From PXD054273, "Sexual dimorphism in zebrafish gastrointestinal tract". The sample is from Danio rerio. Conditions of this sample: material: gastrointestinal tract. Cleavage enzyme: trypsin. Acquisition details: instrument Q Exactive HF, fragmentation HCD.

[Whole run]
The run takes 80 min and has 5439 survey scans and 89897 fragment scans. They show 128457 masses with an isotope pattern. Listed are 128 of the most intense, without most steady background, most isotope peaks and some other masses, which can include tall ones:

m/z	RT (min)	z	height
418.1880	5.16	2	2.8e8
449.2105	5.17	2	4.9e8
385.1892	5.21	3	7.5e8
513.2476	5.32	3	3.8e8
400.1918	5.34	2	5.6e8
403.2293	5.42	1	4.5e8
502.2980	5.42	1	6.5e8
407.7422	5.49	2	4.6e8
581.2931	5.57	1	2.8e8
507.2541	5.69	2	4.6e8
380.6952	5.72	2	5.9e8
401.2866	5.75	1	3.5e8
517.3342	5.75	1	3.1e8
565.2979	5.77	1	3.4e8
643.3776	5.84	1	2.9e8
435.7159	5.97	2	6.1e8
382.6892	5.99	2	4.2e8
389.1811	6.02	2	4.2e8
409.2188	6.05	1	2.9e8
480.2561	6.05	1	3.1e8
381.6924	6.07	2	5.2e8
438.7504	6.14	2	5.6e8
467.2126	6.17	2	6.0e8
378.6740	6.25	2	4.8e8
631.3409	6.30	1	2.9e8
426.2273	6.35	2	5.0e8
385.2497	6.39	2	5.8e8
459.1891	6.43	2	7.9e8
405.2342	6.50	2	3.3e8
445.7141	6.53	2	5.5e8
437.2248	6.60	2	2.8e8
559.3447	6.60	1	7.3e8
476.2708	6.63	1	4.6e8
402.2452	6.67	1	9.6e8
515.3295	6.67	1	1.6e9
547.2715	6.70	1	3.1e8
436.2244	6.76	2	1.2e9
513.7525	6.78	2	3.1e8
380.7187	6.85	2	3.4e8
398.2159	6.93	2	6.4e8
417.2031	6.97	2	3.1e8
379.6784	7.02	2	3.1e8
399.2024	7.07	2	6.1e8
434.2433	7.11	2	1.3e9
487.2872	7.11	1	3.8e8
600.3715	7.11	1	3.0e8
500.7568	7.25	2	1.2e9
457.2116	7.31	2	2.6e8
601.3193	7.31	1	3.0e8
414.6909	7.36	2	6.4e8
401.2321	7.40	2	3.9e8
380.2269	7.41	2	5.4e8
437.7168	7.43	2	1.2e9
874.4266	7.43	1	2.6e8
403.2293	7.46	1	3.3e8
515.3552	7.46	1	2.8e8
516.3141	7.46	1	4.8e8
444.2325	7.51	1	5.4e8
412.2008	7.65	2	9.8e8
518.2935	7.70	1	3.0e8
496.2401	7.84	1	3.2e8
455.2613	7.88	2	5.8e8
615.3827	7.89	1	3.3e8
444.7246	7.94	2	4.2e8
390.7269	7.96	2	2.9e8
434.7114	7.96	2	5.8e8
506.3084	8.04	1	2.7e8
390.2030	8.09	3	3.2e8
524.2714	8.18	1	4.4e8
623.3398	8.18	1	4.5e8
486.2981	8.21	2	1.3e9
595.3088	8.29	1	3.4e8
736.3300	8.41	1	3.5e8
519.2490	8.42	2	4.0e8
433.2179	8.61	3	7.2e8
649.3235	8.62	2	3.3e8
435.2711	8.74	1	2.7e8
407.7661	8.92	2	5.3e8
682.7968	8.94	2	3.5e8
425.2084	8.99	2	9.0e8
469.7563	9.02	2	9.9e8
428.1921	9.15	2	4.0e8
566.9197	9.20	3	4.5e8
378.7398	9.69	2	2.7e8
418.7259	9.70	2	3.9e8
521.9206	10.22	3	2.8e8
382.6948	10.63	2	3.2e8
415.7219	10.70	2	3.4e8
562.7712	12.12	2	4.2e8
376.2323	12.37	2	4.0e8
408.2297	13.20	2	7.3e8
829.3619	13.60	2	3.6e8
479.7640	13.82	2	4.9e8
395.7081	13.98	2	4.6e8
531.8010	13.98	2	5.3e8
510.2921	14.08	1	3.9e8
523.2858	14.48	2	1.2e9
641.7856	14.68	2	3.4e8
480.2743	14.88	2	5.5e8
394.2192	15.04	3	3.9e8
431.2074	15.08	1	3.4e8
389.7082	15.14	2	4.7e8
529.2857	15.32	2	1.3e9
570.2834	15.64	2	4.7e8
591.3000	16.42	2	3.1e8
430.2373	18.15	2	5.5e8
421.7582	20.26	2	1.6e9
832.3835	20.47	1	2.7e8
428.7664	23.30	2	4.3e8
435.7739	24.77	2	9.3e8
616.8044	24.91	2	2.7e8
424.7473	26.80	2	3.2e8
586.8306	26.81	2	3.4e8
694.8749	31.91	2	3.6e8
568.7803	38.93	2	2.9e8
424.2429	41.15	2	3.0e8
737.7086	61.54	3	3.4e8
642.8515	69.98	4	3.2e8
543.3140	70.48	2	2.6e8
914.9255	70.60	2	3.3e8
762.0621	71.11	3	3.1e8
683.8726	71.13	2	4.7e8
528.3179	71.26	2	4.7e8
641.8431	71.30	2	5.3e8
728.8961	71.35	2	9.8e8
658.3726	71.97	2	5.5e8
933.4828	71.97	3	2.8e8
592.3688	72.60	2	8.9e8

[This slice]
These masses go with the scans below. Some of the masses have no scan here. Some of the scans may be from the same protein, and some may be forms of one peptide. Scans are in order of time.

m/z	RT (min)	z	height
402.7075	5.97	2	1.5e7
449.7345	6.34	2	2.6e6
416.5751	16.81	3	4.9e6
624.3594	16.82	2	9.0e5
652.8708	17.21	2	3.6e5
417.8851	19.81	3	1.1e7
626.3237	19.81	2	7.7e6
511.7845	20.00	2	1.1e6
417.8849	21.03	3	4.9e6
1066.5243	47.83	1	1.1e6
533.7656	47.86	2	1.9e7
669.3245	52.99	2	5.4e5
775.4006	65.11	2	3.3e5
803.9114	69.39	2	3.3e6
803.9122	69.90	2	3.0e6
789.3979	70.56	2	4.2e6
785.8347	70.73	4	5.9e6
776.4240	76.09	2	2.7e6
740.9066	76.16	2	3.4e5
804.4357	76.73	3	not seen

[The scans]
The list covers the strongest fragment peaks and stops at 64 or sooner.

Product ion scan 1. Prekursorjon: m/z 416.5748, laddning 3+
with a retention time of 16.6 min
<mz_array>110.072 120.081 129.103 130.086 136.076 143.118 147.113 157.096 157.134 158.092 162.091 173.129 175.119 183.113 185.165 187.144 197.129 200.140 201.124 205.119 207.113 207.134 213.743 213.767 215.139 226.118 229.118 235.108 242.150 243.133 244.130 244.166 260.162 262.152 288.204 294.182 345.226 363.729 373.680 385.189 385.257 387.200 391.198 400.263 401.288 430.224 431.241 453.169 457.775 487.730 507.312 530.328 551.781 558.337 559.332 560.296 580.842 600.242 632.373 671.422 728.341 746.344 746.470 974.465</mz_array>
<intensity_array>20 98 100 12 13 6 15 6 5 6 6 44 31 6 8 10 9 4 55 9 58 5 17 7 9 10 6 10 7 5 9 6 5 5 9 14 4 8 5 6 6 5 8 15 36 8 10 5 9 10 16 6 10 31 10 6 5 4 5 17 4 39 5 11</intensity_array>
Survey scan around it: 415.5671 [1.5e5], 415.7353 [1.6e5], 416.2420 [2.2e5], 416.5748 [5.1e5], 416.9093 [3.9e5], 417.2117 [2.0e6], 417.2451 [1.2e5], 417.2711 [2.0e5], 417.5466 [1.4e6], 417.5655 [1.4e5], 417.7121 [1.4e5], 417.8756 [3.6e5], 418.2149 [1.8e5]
Proposed peptide: SFVDKISARPK
Confidence: confident
Source protein: Glutathione S-transferase (gstp1.2, Q9DDU5)
Matched peaks: immonium F at 120.081; y1-H2O at 129.103; y1-NH3 at 130.086; y1 at 147.113; a2 at 207.113; b2 at 235.108; y2 at 244.166; y3 at 400.263; y8++ at 457.775; y9++ at 507.312; y5 at 558.337; y10++ at 580.842; y6 at 671.422

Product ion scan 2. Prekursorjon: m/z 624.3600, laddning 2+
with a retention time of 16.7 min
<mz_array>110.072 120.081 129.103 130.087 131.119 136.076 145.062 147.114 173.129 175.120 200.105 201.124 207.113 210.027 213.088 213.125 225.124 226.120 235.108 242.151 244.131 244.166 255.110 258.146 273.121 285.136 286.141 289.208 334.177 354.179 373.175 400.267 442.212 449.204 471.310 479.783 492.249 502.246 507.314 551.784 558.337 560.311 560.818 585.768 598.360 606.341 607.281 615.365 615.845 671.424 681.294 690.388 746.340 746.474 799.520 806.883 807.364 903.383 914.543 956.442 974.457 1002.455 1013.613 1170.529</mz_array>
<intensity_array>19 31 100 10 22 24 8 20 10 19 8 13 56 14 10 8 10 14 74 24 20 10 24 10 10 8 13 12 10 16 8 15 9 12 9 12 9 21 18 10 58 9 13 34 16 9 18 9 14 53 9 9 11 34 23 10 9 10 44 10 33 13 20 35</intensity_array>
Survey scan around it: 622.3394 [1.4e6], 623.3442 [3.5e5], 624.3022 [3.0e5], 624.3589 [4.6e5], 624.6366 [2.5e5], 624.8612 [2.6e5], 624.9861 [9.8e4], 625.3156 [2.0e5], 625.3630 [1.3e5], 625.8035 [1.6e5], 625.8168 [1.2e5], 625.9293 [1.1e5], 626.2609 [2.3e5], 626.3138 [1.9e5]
The same neutral mass as scan 1, at another charge and at about the same time. Recurring here: that scan's b2, y1, y2, y3, y5, y6 and y9++.
Proposed peptide: SFVDKISARPK
Confidence: confident
Source protein: Glutathione S-transferase (gstp1.2, Q9DDU5)
Matched peaks: immonium F at 120.081; y1-H2O at 129.103; y1-NH3 at 130.087; y1 at 147.114; a2 at 207.113; b2 at 235.108; y2 at 244.166; b3 at 334.177; y3 at 400.267; b4 at 449.204; y4 at 471.310; y9++ at 507.314; y5 at 558.337; precursor-NH3++ at 615.845; y6 at 671.424; b6 at 690.388; y7 at 799.520; y8 at 914.543; y9 at 1013.613

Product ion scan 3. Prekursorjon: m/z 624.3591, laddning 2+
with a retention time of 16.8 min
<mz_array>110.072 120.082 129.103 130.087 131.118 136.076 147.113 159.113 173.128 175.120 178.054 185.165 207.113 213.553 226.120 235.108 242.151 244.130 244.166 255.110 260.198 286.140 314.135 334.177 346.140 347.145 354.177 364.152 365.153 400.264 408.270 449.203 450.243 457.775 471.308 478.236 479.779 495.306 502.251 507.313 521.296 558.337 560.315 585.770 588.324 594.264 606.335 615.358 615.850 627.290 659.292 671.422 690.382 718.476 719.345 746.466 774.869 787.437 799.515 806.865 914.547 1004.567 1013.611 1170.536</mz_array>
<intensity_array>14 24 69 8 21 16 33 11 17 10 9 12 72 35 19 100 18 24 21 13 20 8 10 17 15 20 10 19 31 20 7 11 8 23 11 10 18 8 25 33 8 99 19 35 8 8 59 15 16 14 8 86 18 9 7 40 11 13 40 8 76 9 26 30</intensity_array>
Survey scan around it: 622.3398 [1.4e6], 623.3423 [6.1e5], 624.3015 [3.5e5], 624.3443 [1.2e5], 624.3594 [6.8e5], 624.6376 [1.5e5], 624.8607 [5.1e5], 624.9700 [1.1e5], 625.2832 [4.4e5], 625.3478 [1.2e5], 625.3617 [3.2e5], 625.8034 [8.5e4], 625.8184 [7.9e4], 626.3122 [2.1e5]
Same neutral mass as scan 1, at another charge and at about the same time. The peaks in common include that scan's b2, y1, y2, y3, y5, y6, y8++ and y9++.
Proposed peptide: SFVDKISARPK
Confidence: confident
Source protein: Glutathione S-transferase (gstp1.2, Q9DDU5)
Matched peaks: immonium F at 120.082; y1-H2O at 129.103; y1-NH3 at 130.087; y1 at 147.113; a2 at 207.113; b2 at 235.108; int DK at 244.130; y2 at 244.166; b3 at 334.177; y3 at 400.264; b4 at 449.203; y8++ at 457.775; y4 at 471.308; y9++ at 507.313; y5 at 558.337; precursor-H2O++ at 615.358; precursor-NH3++ at 615.850; y6 at 671.422; b6 at 690.382; y7 at 799.515; y8 at 914.547; b9 at 1004.567; y9 at 1013.611

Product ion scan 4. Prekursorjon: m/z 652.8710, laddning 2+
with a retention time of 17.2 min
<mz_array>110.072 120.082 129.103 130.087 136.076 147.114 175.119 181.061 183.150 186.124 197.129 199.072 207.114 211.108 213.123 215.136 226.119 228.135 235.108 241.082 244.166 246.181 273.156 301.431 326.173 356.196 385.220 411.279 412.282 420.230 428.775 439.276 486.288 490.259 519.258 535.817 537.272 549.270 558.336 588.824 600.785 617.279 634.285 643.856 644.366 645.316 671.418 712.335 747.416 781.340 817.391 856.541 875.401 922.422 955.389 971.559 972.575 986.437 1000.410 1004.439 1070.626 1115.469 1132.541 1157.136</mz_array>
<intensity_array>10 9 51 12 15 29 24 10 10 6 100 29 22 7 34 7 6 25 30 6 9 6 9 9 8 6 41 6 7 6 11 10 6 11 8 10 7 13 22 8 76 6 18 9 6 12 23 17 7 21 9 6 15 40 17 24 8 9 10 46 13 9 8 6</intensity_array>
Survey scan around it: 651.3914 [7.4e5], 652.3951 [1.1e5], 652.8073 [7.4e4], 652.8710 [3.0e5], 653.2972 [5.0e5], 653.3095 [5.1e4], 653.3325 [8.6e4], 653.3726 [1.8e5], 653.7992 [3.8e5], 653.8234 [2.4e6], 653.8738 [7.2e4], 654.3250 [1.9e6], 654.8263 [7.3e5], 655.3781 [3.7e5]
Relative to scan 2, this peptide measures about 57.02 Da heavier. Recurring here: that scan's b2, y1, y2, y5 and y6. Moved by the same mass, divided by the ion's charge: scan 2's b6 to 747.416, y7 to 856.541, y8 to 971.559, y9 to 1070.626, y9++ to 535.817.
Proposed peptide: SFVDK(cam)ISARPK
Confidence: leaning
Source protein: Glutathione S-transferase (gstp1.2, Q9DDU5), if the peptide is right
Matched peaks: immonium F at 120.082; y1-H2O at 129.103; y1-NH3 at 130.087; y1 at 147.114; a2 at 207.114; b2 at 235.108; y2 at 244.166; y7++ at 428.775; y8++ at 486.288; y9++ at 535.817; y5 at 558.336; precursor-H2O++ at 643.856; precursor-NH3++ at 644.366; y6 at 671.418; b6 at 747.416; y7 at 856.541; y8 at 971.559; y9 at 1070.626

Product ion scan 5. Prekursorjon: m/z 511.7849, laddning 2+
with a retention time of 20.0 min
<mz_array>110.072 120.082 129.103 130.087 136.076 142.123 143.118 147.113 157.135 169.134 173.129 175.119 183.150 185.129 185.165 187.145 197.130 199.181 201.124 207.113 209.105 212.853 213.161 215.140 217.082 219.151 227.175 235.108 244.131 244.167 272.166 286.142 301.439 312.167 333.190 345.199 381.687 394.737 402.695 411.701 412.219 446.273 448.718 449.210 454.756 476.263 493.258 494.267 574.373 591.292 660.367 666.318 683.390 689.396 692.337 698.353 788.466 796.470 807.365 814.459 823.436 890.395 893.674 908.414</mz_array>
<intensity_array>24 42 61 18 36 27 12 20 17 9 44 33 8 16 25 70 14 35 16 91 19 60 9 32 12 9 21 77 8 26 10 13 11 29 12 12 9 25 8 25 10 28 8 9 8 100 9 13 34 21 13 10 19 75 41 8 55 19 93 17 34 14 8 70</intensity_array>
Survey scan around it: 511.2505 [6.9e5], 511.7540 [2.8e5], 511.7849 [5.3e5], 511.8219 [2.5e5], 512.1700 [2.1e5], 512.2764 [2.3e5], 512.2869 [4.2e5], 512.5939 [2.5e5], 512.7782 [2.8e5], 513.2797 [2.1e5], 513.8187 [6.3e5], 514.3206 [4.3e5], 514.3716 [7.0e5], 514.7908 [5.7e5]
Against scan 1, this peptide measures about 225.15 Da lighter. Recurring here: that scan's b2. Moved by the same mass, divided by the ion's charge: scan 1's y3 to 175.119 (y1 here), y5 to 333.190 (y3 here), y6 to 446.273 (y4 here), y8++ to 345.199 (y6++ here), y9++ to 394.737 (y7++ here).
Proposed peptide: SFVDKISAR
Confidence: confident
Source protein: Glutathione S-transferase (gstp1.2, Q9DDU5)
Matched peaks: immonium F at 120.082; y1 at 175.119; a2 at 207.113; b2 at 235.108; y3 at 333.190; y6++ at 345.199; y7++ at 394.737; y4 at 446.273; b4 at 449.210; y5 at 574.373; y6 at 689.396; y7 at 788.466

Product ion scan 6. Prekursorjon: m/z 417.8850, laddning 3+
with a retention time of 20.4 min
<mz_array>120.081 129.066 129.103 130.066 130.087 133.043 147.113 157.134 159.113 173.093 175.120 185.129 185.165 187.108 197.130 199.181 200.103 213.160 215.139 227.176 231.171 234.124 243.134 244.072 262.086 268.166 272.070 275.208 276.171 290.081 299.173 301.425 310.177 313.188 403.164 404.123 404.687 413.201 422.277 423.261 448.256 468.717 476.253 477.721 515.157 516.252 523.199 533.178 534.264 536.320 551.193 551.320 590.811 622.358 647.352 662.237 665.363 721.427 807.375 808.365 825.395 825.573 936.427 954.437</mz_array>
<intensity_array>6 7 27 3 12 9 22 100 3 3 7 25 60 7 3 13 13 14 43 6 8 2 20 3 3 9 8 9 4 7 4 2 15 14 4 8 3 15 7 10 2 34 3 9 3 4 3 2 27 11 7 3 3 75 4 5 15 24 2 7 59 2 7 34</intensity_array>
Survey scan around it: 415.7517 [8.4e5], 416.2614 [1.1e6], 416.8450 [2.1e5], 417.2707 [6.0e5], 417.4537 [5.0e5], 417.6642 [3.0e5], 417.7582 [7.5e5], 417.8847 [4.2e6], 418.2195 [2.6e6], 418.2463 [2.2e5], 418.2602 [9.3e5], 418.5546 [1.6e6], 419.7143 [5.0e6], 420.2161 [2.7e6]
Proposed peptide: ALLEC(cam)ENFKK
Confidence: confident
Source protein: Glutathione S-transferase (gstp1.2, Q9DDU5)
Matched peaks: immonium F at 120.081; y1-H2O at 129.103; y1-NH3 at 130.087; immonium C(cam) at 133.043; y1 at 147.113; a2 at 157.134; b2 at 185.129; int LL-CO at 199.181; int LE-CO at 215.139; int LL at 227.176; int LE at 243.134; int EC(cam)-CO at 262.086; int EC(cam)-H2O at 272.070; y2 at 275.208; int FK at 276.171; int EC(cam) at 290.081; int LEC(cam) at 403.164; int C(cam)EN at 404.123; y6-NH3++ at 404.687; y6++ at 413.201; y3 at 422.277; y7-H2O++ at 468.717; y7++ at 477.721; int LLEC(cam) at 516.252; y8++ at 534.264; y4 at 536.320; int C(cam)ENF at 551.193; y9++ at 590.811; y5-H2O at 647.352; y5 at 665.363; y6-NH3 at 808.365; y6 at 825.395; y7-H2O at 936.427; y7 at 954.437
Looks chimeric with: LVAQLYK (2+), giving b2 at 213.160; y2 at 310.177; y3 at 423.261; y4 at 551.320; y5 at 622.358; y6 at 721.427

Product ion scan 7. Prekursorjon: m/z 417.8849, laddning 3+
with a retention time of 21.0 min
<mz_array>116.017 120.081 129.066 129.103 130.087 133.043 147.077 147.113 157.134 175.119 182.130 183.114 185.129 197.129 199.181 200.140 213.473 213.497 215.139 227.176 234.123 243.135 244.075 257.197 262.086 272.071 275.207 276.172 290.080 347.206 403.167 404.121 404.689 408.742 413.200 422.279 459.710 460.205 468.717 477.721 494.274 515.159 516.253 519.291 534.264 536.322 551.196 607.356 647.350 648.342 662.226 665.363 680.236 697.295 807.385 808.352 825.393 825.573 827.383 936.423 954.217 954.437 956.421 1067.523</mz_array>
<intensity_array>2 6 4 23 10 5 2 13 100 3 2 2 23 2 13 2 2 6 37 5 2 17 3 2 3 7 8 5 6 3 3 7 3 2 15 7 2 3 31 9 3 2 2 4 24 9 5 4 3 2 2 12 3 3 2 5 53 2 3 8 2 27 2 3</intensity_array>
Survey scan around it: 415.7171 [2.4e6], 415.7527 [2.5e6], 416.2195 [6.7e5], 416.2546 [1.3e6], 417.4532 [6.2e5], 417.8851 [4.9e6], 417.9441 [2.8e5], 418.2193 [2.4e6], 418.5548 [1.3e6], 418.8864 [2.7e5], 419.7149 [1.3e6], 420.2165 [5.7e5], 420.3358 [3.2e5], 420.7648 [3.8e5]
The same precursor as scan 6. Shared peaks include scan 6's y3, y4, y5, y6, y6++, y7, y7++ and y8++.
Proposed peptide: ALLEC(cam)ENFKK
Confidence: confident
Source protein: Glutathione S-transferase (gstp1.2, Q9DDU5)
Matched peaks: immonium F at 120.081; y1-H2O at 129.103; y1-NH3 at 130.087; immonium C(cam) at 133.043; y1 at 147.113; a2 at 157.134; b2 at 185.129; int LL-CO at 199.181; int LE-CO at 215.139; int LL at 227.176; int LE at 243.135; y2-H2O at 257.197; int EC(cam)-CO at 262.086; int EC(cam)-H2O at 272.071; y2 at 275.207; int FK at 276.172; int EC(cam) at 290.080; int LEC(cam) at 403.167; int C(cam)EN at 404.121; y6-NH3++ at 404.689; y6++ at 413.200; y3 at 422.279; y7-H2O++ at 468.717; y7++ at 477.721; int LLEC(cam) at 516.253; y4-NH3 at 519.291; y8++ at 534.264; y4 at 536.322; int C(cam)ENF at 551.196; y5-H2O at 647.350; y5-NH3 at 648.342; y5 at 665.363; y6-H2O at 807.385; y6 at 825.393; y7-H2O at 936.423; y7 at 954.437; y8 at 1067.523

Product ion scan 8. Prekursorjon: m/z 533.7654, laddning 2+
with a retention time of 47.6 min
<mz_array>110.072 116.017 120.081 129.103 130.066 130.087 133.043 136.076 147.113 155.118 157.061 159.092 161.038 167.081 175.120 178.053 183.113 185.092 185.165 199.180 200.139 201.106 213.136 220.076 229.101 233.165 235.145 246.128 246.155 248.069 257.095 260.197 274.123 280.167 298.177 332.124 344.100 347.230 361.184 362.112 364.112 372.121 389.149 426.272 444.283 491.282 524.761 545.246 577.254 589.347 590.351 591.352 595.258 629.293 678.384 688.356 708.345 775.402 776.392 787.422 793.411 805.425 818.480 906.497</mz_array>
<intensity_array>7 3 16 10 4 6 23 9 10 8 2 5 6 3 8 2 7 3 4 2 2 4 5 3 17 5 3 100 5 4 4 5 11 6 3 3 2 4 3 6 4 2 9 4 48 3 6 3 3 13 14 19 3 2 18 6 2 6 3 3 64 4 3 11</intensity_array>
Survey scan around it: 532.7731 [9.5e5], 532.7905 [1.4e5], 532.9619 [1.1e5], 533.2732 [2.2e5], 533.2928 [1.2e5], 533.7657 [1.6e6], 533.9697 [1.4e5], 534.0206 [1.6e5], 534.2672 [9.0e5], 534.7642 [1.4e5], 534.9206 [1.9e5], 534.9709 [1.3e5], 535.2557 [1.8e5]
Proposed peptide: C(cam)LDSFPSLK
Confidence: confident
Source protein: Glutathione S-transferase (gstp1.2, Q9DDU5)
Matched peaks: immonium F at 120.081; y1-H2O at 129.103; y1-NH3 at 130.087; a1 at 133.043; y1 at 147.113; int PS-H2O at 167.081; int PS at 185.092; a2 at 246.128; y2 at 260.197; b2 at 274.123; int PSL-H2O at 280.167; int PSL at 298.177; y3 at 347.230; b3 at 389.149; y4-H2O at 426.272; y4 at 444.283; precursor-H2O++ at 524.761; y5 at 591.352; y6 at 678.384; y7-H2O at 775.402; y7 at 793.411; y8 at 906.497

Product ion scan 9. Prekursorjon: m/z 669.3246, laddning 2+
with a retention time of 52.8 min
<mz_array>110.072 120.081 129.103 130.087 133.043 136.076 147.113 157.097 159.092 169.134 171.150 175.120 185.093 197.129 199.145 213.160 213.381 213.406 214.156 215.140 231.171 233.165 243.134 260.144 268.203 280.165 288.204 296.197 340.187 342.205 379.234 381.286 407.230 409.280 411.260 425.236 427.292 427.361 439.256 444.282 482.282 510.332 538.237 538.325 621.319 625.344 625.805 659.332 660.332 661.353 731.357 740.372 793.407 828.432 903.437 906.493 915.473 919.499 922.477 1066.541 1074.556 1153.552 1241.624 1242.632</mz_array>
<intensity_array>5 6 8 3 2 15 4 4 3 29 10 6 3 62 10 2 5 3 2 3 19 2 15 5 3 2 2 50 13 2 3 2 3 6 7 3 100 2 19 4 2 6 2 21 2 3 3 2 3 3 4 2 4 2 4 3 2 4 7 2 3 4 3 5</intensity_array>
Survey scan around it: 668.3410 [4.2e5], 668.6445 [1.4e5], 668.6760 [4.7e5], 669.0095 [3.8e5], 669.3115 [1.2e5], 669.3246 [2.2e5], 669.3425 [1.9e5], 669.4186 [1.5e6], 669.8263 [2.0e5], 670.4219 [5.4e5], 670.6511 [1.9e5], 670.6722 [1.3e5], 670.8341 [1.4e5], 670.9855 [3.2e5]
Relative to scan 8, this peptide measures about 271.12 Da heavier. Recurring here: that scan's y1, y4, y7 and y8.
Proposed peptide: SPSC(cam)LDSFPSLK
Confidence: fairly confident
Source protein: Glutathione S-transferase (gstp1.2, Q9DDU5)
Matched peaks: immonium F at 120.081; y1-H2O at 129.103; y1-NH3 at 130.087; immonium C(cam) at 133.043; y1 at 147.113; a2 at 157.097; b2 at 185.093; y4 at 444.282; y11++ at 625.805; y6-NH3 at 661.353; y7 at 793.407; y8 at 906.493; y9 at 1066.541; y10 at 1153.552

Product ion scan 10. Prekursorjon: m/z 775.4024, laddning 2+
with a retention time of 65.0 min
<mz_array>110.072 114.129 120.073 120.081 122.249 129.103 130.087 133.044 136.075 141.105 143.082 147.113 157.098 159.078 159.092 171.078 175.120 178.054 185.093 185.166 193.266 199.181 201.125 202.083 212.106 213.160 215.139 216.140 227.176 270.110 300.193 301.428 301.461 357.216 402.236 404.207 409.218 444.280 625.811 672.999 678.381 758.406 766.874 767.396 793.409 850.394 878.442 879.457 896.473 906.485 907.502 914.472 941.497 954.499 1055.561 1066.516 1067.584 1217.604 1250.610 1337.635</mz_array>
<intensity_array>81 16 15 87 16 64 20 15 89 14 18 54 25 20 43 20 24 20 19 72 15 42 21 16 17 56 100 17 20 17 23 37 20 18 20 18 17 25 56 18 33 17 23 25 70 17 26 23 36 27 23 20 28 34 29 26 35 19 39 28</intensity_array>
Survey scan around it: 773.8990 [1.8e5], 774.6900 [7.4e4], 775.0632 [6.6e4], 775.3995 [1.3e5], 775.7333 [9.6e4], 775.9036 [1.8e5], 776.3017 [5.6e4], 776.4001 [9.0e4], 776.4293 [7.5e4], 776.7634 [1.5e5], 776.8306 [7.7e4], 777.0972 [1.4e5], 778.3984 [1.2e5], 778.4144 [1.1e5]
Against scan 9, the neutral mass is about 212.16 Da heavier. Shared peaks include that scan's y1, y4, y7, y8, y9 and y11++.
Proposed peptide: VLSPSC(cam)LDSFPSLK
Confidence: confident
Source protein: Glutathione S-transferase (gstp1.2, Q9DDU5)
Matched peaks: immonium F at 120.081; y1-H2O at 129.103; y1-NH3 at 130.087; immonium C(cam) at 133.044; y1 at 147.113; a2 at 185.166; b2 at 213.160; b3 at 300.193; y4 at 444.280; y11++ at 625.811; y6 at 678.381; precursor-NH3++ at 766.874; y7 at 793.409; y8 at 906.485; y9 at 1066.516; y11 at 1250.610; y12 at 1337.635

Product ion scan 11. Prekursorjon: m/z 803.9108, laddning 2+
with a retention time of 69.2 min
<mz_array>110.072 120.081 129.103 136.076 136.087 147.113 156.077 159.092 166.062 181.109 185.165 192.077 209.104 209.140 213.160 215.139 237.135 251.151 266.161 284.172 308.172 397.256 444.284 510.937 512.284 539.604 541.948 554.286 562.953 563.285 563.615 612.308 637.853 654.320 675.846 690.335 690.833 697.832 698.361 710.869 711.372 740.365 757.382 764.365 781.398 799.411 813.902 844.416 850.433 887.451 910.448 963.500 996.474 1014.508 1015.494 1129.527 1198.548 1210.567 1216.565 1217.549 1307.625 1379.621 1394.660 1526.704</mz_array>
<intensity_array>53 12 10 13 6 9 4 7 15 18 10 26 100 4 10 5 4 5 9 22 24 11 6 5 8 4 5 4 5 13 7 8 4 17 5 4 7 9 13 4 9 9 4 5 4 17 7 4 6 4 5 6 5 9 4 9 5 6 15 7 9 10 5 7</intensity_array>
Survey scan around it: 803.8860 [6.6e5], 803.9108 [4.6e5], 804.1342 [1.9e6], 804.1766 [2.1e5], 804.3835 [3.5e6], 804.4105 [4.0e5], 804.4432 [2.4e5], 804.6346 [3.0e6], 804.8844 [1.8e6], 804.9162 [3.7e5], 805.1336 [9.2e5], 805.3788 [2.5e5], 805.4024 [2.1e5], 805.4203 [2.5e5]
Relative to scan 10, this peptide measures about 57.02 Da heavier. Recurring here: that scan's b2, y1 and y4. Moved by the same mass, divided by the ion's charge: scan 10's y7 to 850.433, y8 to 963.500, y11 to 1307.625, y11++ to 654.320, y12 to 1394.660.
Proposed peptide: VLSPSC(cam)LD(cam)SFPSLK
Confidence: leaning
Source protein: Glutathione S-transferase (gstp1.2, Q9DDU5), if the peptide is right
Matched peaks: immonium F at 120.081; y1-H2O at 129.103; y1 at 147.113; a2 at 185.165; b2 at 213.160; y4 at 444.284; y11++ at 654.320; y12++ at 697.832; b7 at 757.382; y7 at 850.433; y8 at 963.500; y10 at 1210.567; y11 at 1307.625; y12 at 1394.660

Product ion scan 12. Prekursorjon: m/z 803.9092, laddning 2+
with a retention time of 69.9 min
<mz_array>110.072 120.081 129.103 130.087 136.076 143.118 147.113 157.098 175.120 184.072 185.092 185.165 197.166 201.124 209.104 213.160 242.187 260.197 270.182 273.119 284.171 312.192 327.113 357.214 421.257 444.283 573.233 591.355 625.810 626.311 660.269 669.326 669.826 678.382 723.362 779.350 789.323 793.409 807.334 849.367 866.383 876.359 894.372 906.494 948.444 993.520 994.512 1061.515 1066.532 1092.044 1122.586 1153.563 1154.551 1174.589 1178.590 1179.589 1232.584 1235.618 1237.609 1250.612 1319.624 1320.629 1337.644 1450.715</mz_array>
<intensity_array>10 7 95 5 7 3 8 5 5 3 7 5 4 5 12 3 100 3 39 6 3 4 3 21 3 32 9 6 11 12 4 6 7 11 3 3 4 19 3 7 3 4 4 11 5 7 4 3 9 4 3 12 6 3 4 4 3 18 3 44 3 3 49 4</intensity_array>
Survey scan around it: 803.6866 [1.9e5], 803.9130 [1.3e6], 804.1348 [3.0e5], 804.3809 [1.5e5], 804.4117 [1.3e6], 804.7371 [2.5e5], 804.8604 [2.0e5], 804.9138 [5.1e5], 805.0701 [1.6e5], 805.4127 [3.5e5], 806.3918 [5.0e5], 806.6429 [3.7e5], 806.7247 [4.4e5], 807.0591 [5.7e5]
Relative to scan 10, this peptide measures about 57.01 Da heavier. The peaks in common include scan 10's y4, y6, y7, y8, y9, y11, y11++ and y12. Moved by the same mass: scan 10's b2 to 270.182, b3 to 357.214.
Proposed peptide: (cam)-VLSPSC(cam)LDSFPSLK
Confidence: leaning
Source protein: Glutathione S-transferase (gstp1.2, Q9DDU5), if the peptide is right
Matched peaks: immonium F at 120.081; a1 at 129.103; y1-NH3 at 130.087; y1 at 147.113; b1 at 157.098; int SP at 185.092; int LS at 201.124; a2 at 242.187; y2 at 260.197; b2 at 270.182; b3 at 357.214; y4 at 444.283; int PSC(cam)LD at 573.233; y5 at 591.355; y11++ at 625.810; y11++ iso1 at 626.311; int PSC(cam)LDS at 660.269; y12++ at 669.326; y12++ iso1 at 669.826; y6 at 678.382; y7 at 793.409; y8 at 906.494; y9 at 1066.532; y10 at 1153.563; y11 at 1250.612; y12-H2O at 1319.624; y12-NH3 at 1320.629; y12 at 1337.644

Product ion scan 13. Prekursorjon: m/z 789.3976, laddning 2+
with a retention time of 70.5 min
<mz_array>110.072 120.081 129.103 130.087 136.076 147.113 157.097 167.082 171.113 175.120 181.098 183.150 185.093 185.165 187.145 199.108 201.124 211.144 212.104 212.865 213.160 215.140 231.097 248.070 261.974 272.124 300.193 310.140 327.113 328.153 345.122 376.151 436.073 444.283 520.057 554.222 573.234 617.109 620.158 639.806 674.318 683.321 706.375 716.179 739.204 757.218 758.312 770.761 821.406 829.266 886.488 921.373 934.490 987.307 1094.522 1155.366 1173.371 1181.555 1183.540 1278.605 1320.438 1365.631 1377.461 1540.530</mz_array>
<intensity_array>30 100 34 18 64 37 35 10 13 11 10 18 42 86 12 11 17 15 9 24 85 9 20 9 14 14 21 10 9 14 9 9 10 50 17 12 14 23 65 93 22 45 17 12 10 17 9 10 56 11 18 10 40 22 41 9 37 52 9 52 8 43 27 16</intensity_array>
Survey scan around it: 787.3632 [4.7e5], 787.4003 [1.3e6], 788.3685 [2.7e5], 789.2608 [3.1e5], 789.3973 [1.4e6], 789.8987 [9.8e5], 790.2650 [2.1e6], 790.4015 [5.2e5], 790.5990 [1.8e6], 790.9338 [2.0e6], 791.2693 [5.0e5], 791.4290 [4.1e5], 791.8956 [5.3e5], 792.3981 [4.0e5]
Against scan 10, this peptide measures about 27.99 Da heavier. The peaks in common include that scan's b2, b3, y1 and y4. Moved by the same mass: scan 10's y6 to 706.375, y7 to 821.406, y8 to 934.490, y9 to 1094.522, y11 to 1278.605.
Proposed peptide: VLSPSC(cam)LDS(fo)FPSLK
Confidence: fairly confident
Source protein: Glutathione S-transferase (gstp1.2, Q9DDU5)
Matched peaks: immonium F at 120.081; y1-H2O at 129.103; y1-NH3 at 130.087; y1 at 147.113; int SP-CO at 157.097; int SP-H2O at 167.082; int SP at 185.093; a2 at 185.165; int LS at 201.124; b2 at 213.160; int SC(cam) at 248.070; int SPS at 272.124; b3 at 300.193; int PSC(cam)-H2O at 327.113; int PSC(cam) at 345.122; y4 at 444.283; int PSC(cam)LD at 573.234; y11++ at 639.806; y12-H2O++ at 674.318; y12++ at 683.321; y6 at 706.375; y7 at 821.406; y8 at 934.490; y9 at 1094.522; y10 at 1181.555; y11 at 1278.605; y12 at 1365.631

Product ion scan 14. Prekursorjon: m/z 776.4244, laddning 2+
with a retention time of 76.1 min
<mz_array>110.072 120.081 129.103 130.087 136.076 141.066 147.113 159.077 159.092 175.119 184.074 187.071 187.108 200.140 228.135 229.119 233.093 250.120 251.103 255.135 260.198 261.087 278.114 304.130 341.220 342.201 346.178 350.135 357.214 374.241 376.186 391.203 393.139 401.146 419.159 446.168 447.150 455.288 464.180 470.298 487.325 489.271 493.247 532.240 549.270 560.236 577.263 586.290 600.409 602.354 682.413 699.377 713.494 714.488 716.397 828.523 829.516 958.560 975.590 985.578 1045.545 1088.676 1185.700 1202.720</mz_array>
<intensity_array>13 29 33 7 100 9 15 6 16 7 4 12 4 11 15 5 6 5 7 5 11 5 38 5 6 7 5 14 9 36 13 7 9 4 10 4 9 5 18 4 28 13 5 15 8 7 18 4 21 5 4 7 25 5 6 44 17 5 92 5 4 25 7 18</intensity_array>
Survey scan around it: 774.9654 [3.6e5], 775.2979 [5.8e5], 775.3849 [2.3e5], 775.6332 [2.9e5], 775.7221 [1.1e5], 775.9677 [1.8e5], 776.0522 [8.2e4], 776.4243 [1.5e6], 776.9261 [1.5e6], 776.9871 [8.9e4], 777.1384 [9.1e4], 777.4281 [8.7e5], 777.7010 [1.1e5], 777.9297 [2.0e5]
Proposed peptide: ADYNLFDLLLNLK
Confidence: confident
Source protein: Glutathione S-transferase (gstp1.2, Q9DDU5)
Matched peaks: immonium F at 120.081; y1-H2O at 129.103; y1-NH3 at 130.087; immonium Y at 136.076; y1 at 147.113; a2 at 159.077; b2 at 187.071; int NL-CO at 200.140; int NL at 228.135; int DL at 229.119; int YN-CO at 250.120; y2 at 260.198; int YN at 278.114; int LLN at 341.220; int DLL at 342.201; b3 at 350.135; y3-NH3 at 357.214; y3 at 374.241; int LFD at 376.186; int DYN at 393.139; b4-H2O at 446.168; b4-NH3 at 447.150; int DLLL at 455.288; b4 at 464.180; y4-NH3 at 470.298; y4 at 487.325; int LFDL at 489.271; a5 at 549.270; b5-NH3 at 560.236; b5 at 577.263; y5 at 600.409; y6 at 713.494; y7 at 828.523; y8-NH3 at 958.560; y8 at 975.590; y9 at 1088.676; y10-NH3 at 1185.700; y10 at 1202.720

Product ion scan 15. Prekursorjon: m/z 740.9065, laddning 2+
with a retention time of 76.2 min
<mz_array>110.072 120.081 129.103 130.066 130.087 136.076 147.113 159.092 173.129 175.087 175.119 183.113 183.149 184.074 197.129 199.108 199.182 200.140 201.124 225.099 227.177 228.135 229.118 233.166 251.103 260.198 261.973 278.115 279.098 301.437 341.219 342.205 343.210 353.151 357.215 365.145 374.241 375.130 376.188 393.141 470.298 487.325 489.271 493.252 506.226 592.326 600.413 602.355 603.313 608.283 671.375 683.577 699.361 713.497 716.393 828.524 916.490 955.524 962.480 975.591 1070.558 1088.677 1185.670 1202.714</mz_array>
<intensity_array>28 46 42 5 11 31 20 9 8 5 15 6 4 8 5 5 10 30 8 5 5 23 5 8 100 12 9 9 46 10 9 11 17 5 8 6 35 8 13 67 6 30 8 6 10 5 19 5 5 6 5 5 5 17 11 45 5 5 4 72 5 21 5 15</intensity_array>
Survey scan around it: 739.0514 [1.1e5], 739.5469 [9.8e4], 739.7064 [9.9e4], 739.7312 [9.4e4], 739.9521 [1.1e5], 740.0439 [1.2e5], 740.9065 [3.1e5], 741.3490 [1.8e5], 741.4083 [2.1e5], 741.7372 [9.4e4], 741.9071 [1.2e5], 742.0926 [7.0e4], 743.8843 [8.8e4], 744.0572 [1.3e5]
Compared with scan 14, the neutral mass is about 71.04 Da lighter. Recurring here: scan 14's y3, y4, y5, y6, y7, y8, y9 and y10. Shifted by that mass: scan 14's b3 to 279.098 (b2 here), b4 to 393.141 (b3 here), b5 to 506.226 (b4 here).
Proposed peptide: DYNLFDLLLNLK
Confidence: confident
Source protein: Glutathione S-transferase (gstp1.2, Q9DDU5)
Matched peaks: immonium F at 120.081; y1-H2O at 129.103; y1-NH3 at 130.087; immonium Y at 136.076; y1 at 147.113; int LL-CO at 199.182; int NL-CO at 200.140; int DL-CO at 201.124; int LL at 227.177; int NL at 228.135; int DL at 229.118; a2 at 251.103; y2 at 260.198; int YN at 278.115; b2 at 279.098; int LLN at 341.219; int DLL at 342.205; y3-NH3 at 357.215; a3 at 365.145; y3 at 374.241; b3-H2O at 375.130; int LFD at 376.188; b3 at 393.141; y4-NH3 at 470.298; y4 at 487.325; int LFDL at 489.271; b4 at 506.226; y5 at 600.413; y6 at 713.497; y7 at 828.524; y8 at 975.591; y9 at 1088.677; y10 at 1202.714

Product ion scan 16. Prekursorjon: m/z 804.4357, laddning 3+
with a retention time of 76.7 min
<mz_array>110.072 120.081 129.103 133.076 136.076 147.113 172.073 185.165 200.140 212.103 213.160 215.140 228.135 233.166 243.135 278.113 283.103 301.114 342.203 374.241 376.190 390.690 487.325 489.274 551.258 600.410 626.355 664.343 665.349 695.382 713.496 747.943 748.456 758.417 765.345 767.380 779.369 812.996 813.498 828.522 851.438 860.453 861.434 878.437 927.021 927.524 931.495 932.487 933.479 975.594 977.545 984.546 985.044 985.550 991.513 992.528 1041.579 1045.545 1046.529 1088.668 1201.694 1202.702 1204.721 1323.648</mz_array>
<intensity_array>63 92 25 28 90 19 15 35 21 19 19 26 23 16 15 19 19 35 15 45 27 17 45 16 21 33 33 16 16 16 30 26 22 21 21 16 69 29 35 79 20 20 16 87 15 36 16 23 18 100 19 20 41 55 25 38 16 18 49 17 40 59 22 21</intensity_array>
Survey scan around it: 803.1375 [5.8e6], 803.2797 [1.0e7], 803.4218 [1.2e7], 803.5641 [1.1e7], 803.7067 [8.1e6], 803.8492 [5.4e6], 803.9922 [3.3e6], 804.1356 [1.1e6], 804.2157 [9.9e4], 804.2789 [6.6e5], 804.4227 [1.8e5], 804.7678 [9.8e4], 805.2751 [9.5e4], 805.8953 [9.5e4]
Compared with scan 14, this peptide measures about 859.45 Da heavier. Recurring here: that scan's y1, y3, y4, y5, y6, y7, y8 and y9. Moved by the same mass: that scan's b2 to 1046.529 (b10 here).
Proposed peptide: LVGDQISFADYNLFDLLLNLK
Confidence: confident
Source protein: Glutathione S-transferase (gstp1.2, Q9DDU5)
Matched peaks: immonium F at 120.081; y1-H2O at 129.103; immonium Y at 136.076; y1 at 147.113; a2 at 185.165; b2 at 213.160; int GDQ at 301.114; int DLL at 342.203; y3 at 374.241; int LFD at 376.190; y4 at 487.325; int LFDL at 489.274; y5 at 600.410; b6 at 626.355; b7-H2O at 695.382; y6 at 713.496; y7 at 828.522; b8 at 860.453; b9 at 931.495; y8 at 975.594; b10 at 1046.529; y9 at 1088.668

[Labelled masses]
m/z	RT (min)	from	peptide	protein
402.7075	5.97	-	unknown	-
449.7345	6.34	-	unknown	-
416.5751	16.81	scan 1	SFVDKISARPK	gstp1.2
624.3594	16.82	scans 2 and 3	SFVDKISARPK	gstp1.2
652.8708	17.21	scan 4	SFVDK(cam)ISARPK (uncertain)	gstp1.2, if the peptide is right
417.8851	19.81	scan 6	ALLEC(cam)ENFKK	gstp1.2
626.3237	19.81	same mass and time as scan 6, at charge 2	ALLEC(cam)ENFKK	gstp1.2
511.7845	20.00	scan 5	SFVDKISAR	gstp1.2
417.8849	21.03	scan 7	ALLEC(cam)ENFKK	gstp1.2
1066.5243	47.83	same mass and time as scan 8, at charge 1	C(cam)LDSFPSLK	gstp1.2
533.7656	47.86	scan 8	C(cam)LDSFPSLK	gstp1.2
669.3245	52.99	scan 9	SPSC(cam)LDSFPSLK	gstp1.2
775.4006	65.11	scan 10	VLSPSC(cam)LDSFPSLK	gstp1.2
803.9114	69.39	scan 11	VLSPSC(cam)LD(cam)SFPSLK (uncertain)	gstp1.2, if the peptide is right
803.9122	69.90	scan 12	(cam)-VLSPSC(cam)LDSFPSLK (uncertain)	gstp1.2, if the peptide is right
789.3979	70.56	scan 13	VLSPSC(cam)LDS(fo)FPSLK	gstp1.2
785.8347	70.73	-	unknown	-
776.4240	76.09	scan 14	ADYNLFDLLLNLK	gstp1.2
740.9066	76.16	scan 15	DYNLFDLLLNLK	gstp1.2
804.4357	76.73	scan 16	LVGDQISFADYNLFDLLLNLK	gstp1.2

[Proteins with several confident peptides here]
- Scans 1, 2, 3, 5, 6, 7, 8, 9, 10, 13, 14, 15 and 16: 9 peptides of Glutathione S-transferase (gstp1.2, Q9DDU5). These scans cover residues 142-187 and 190-199 of its 208 residues. Scans 4, 11 and 12 may belong here too.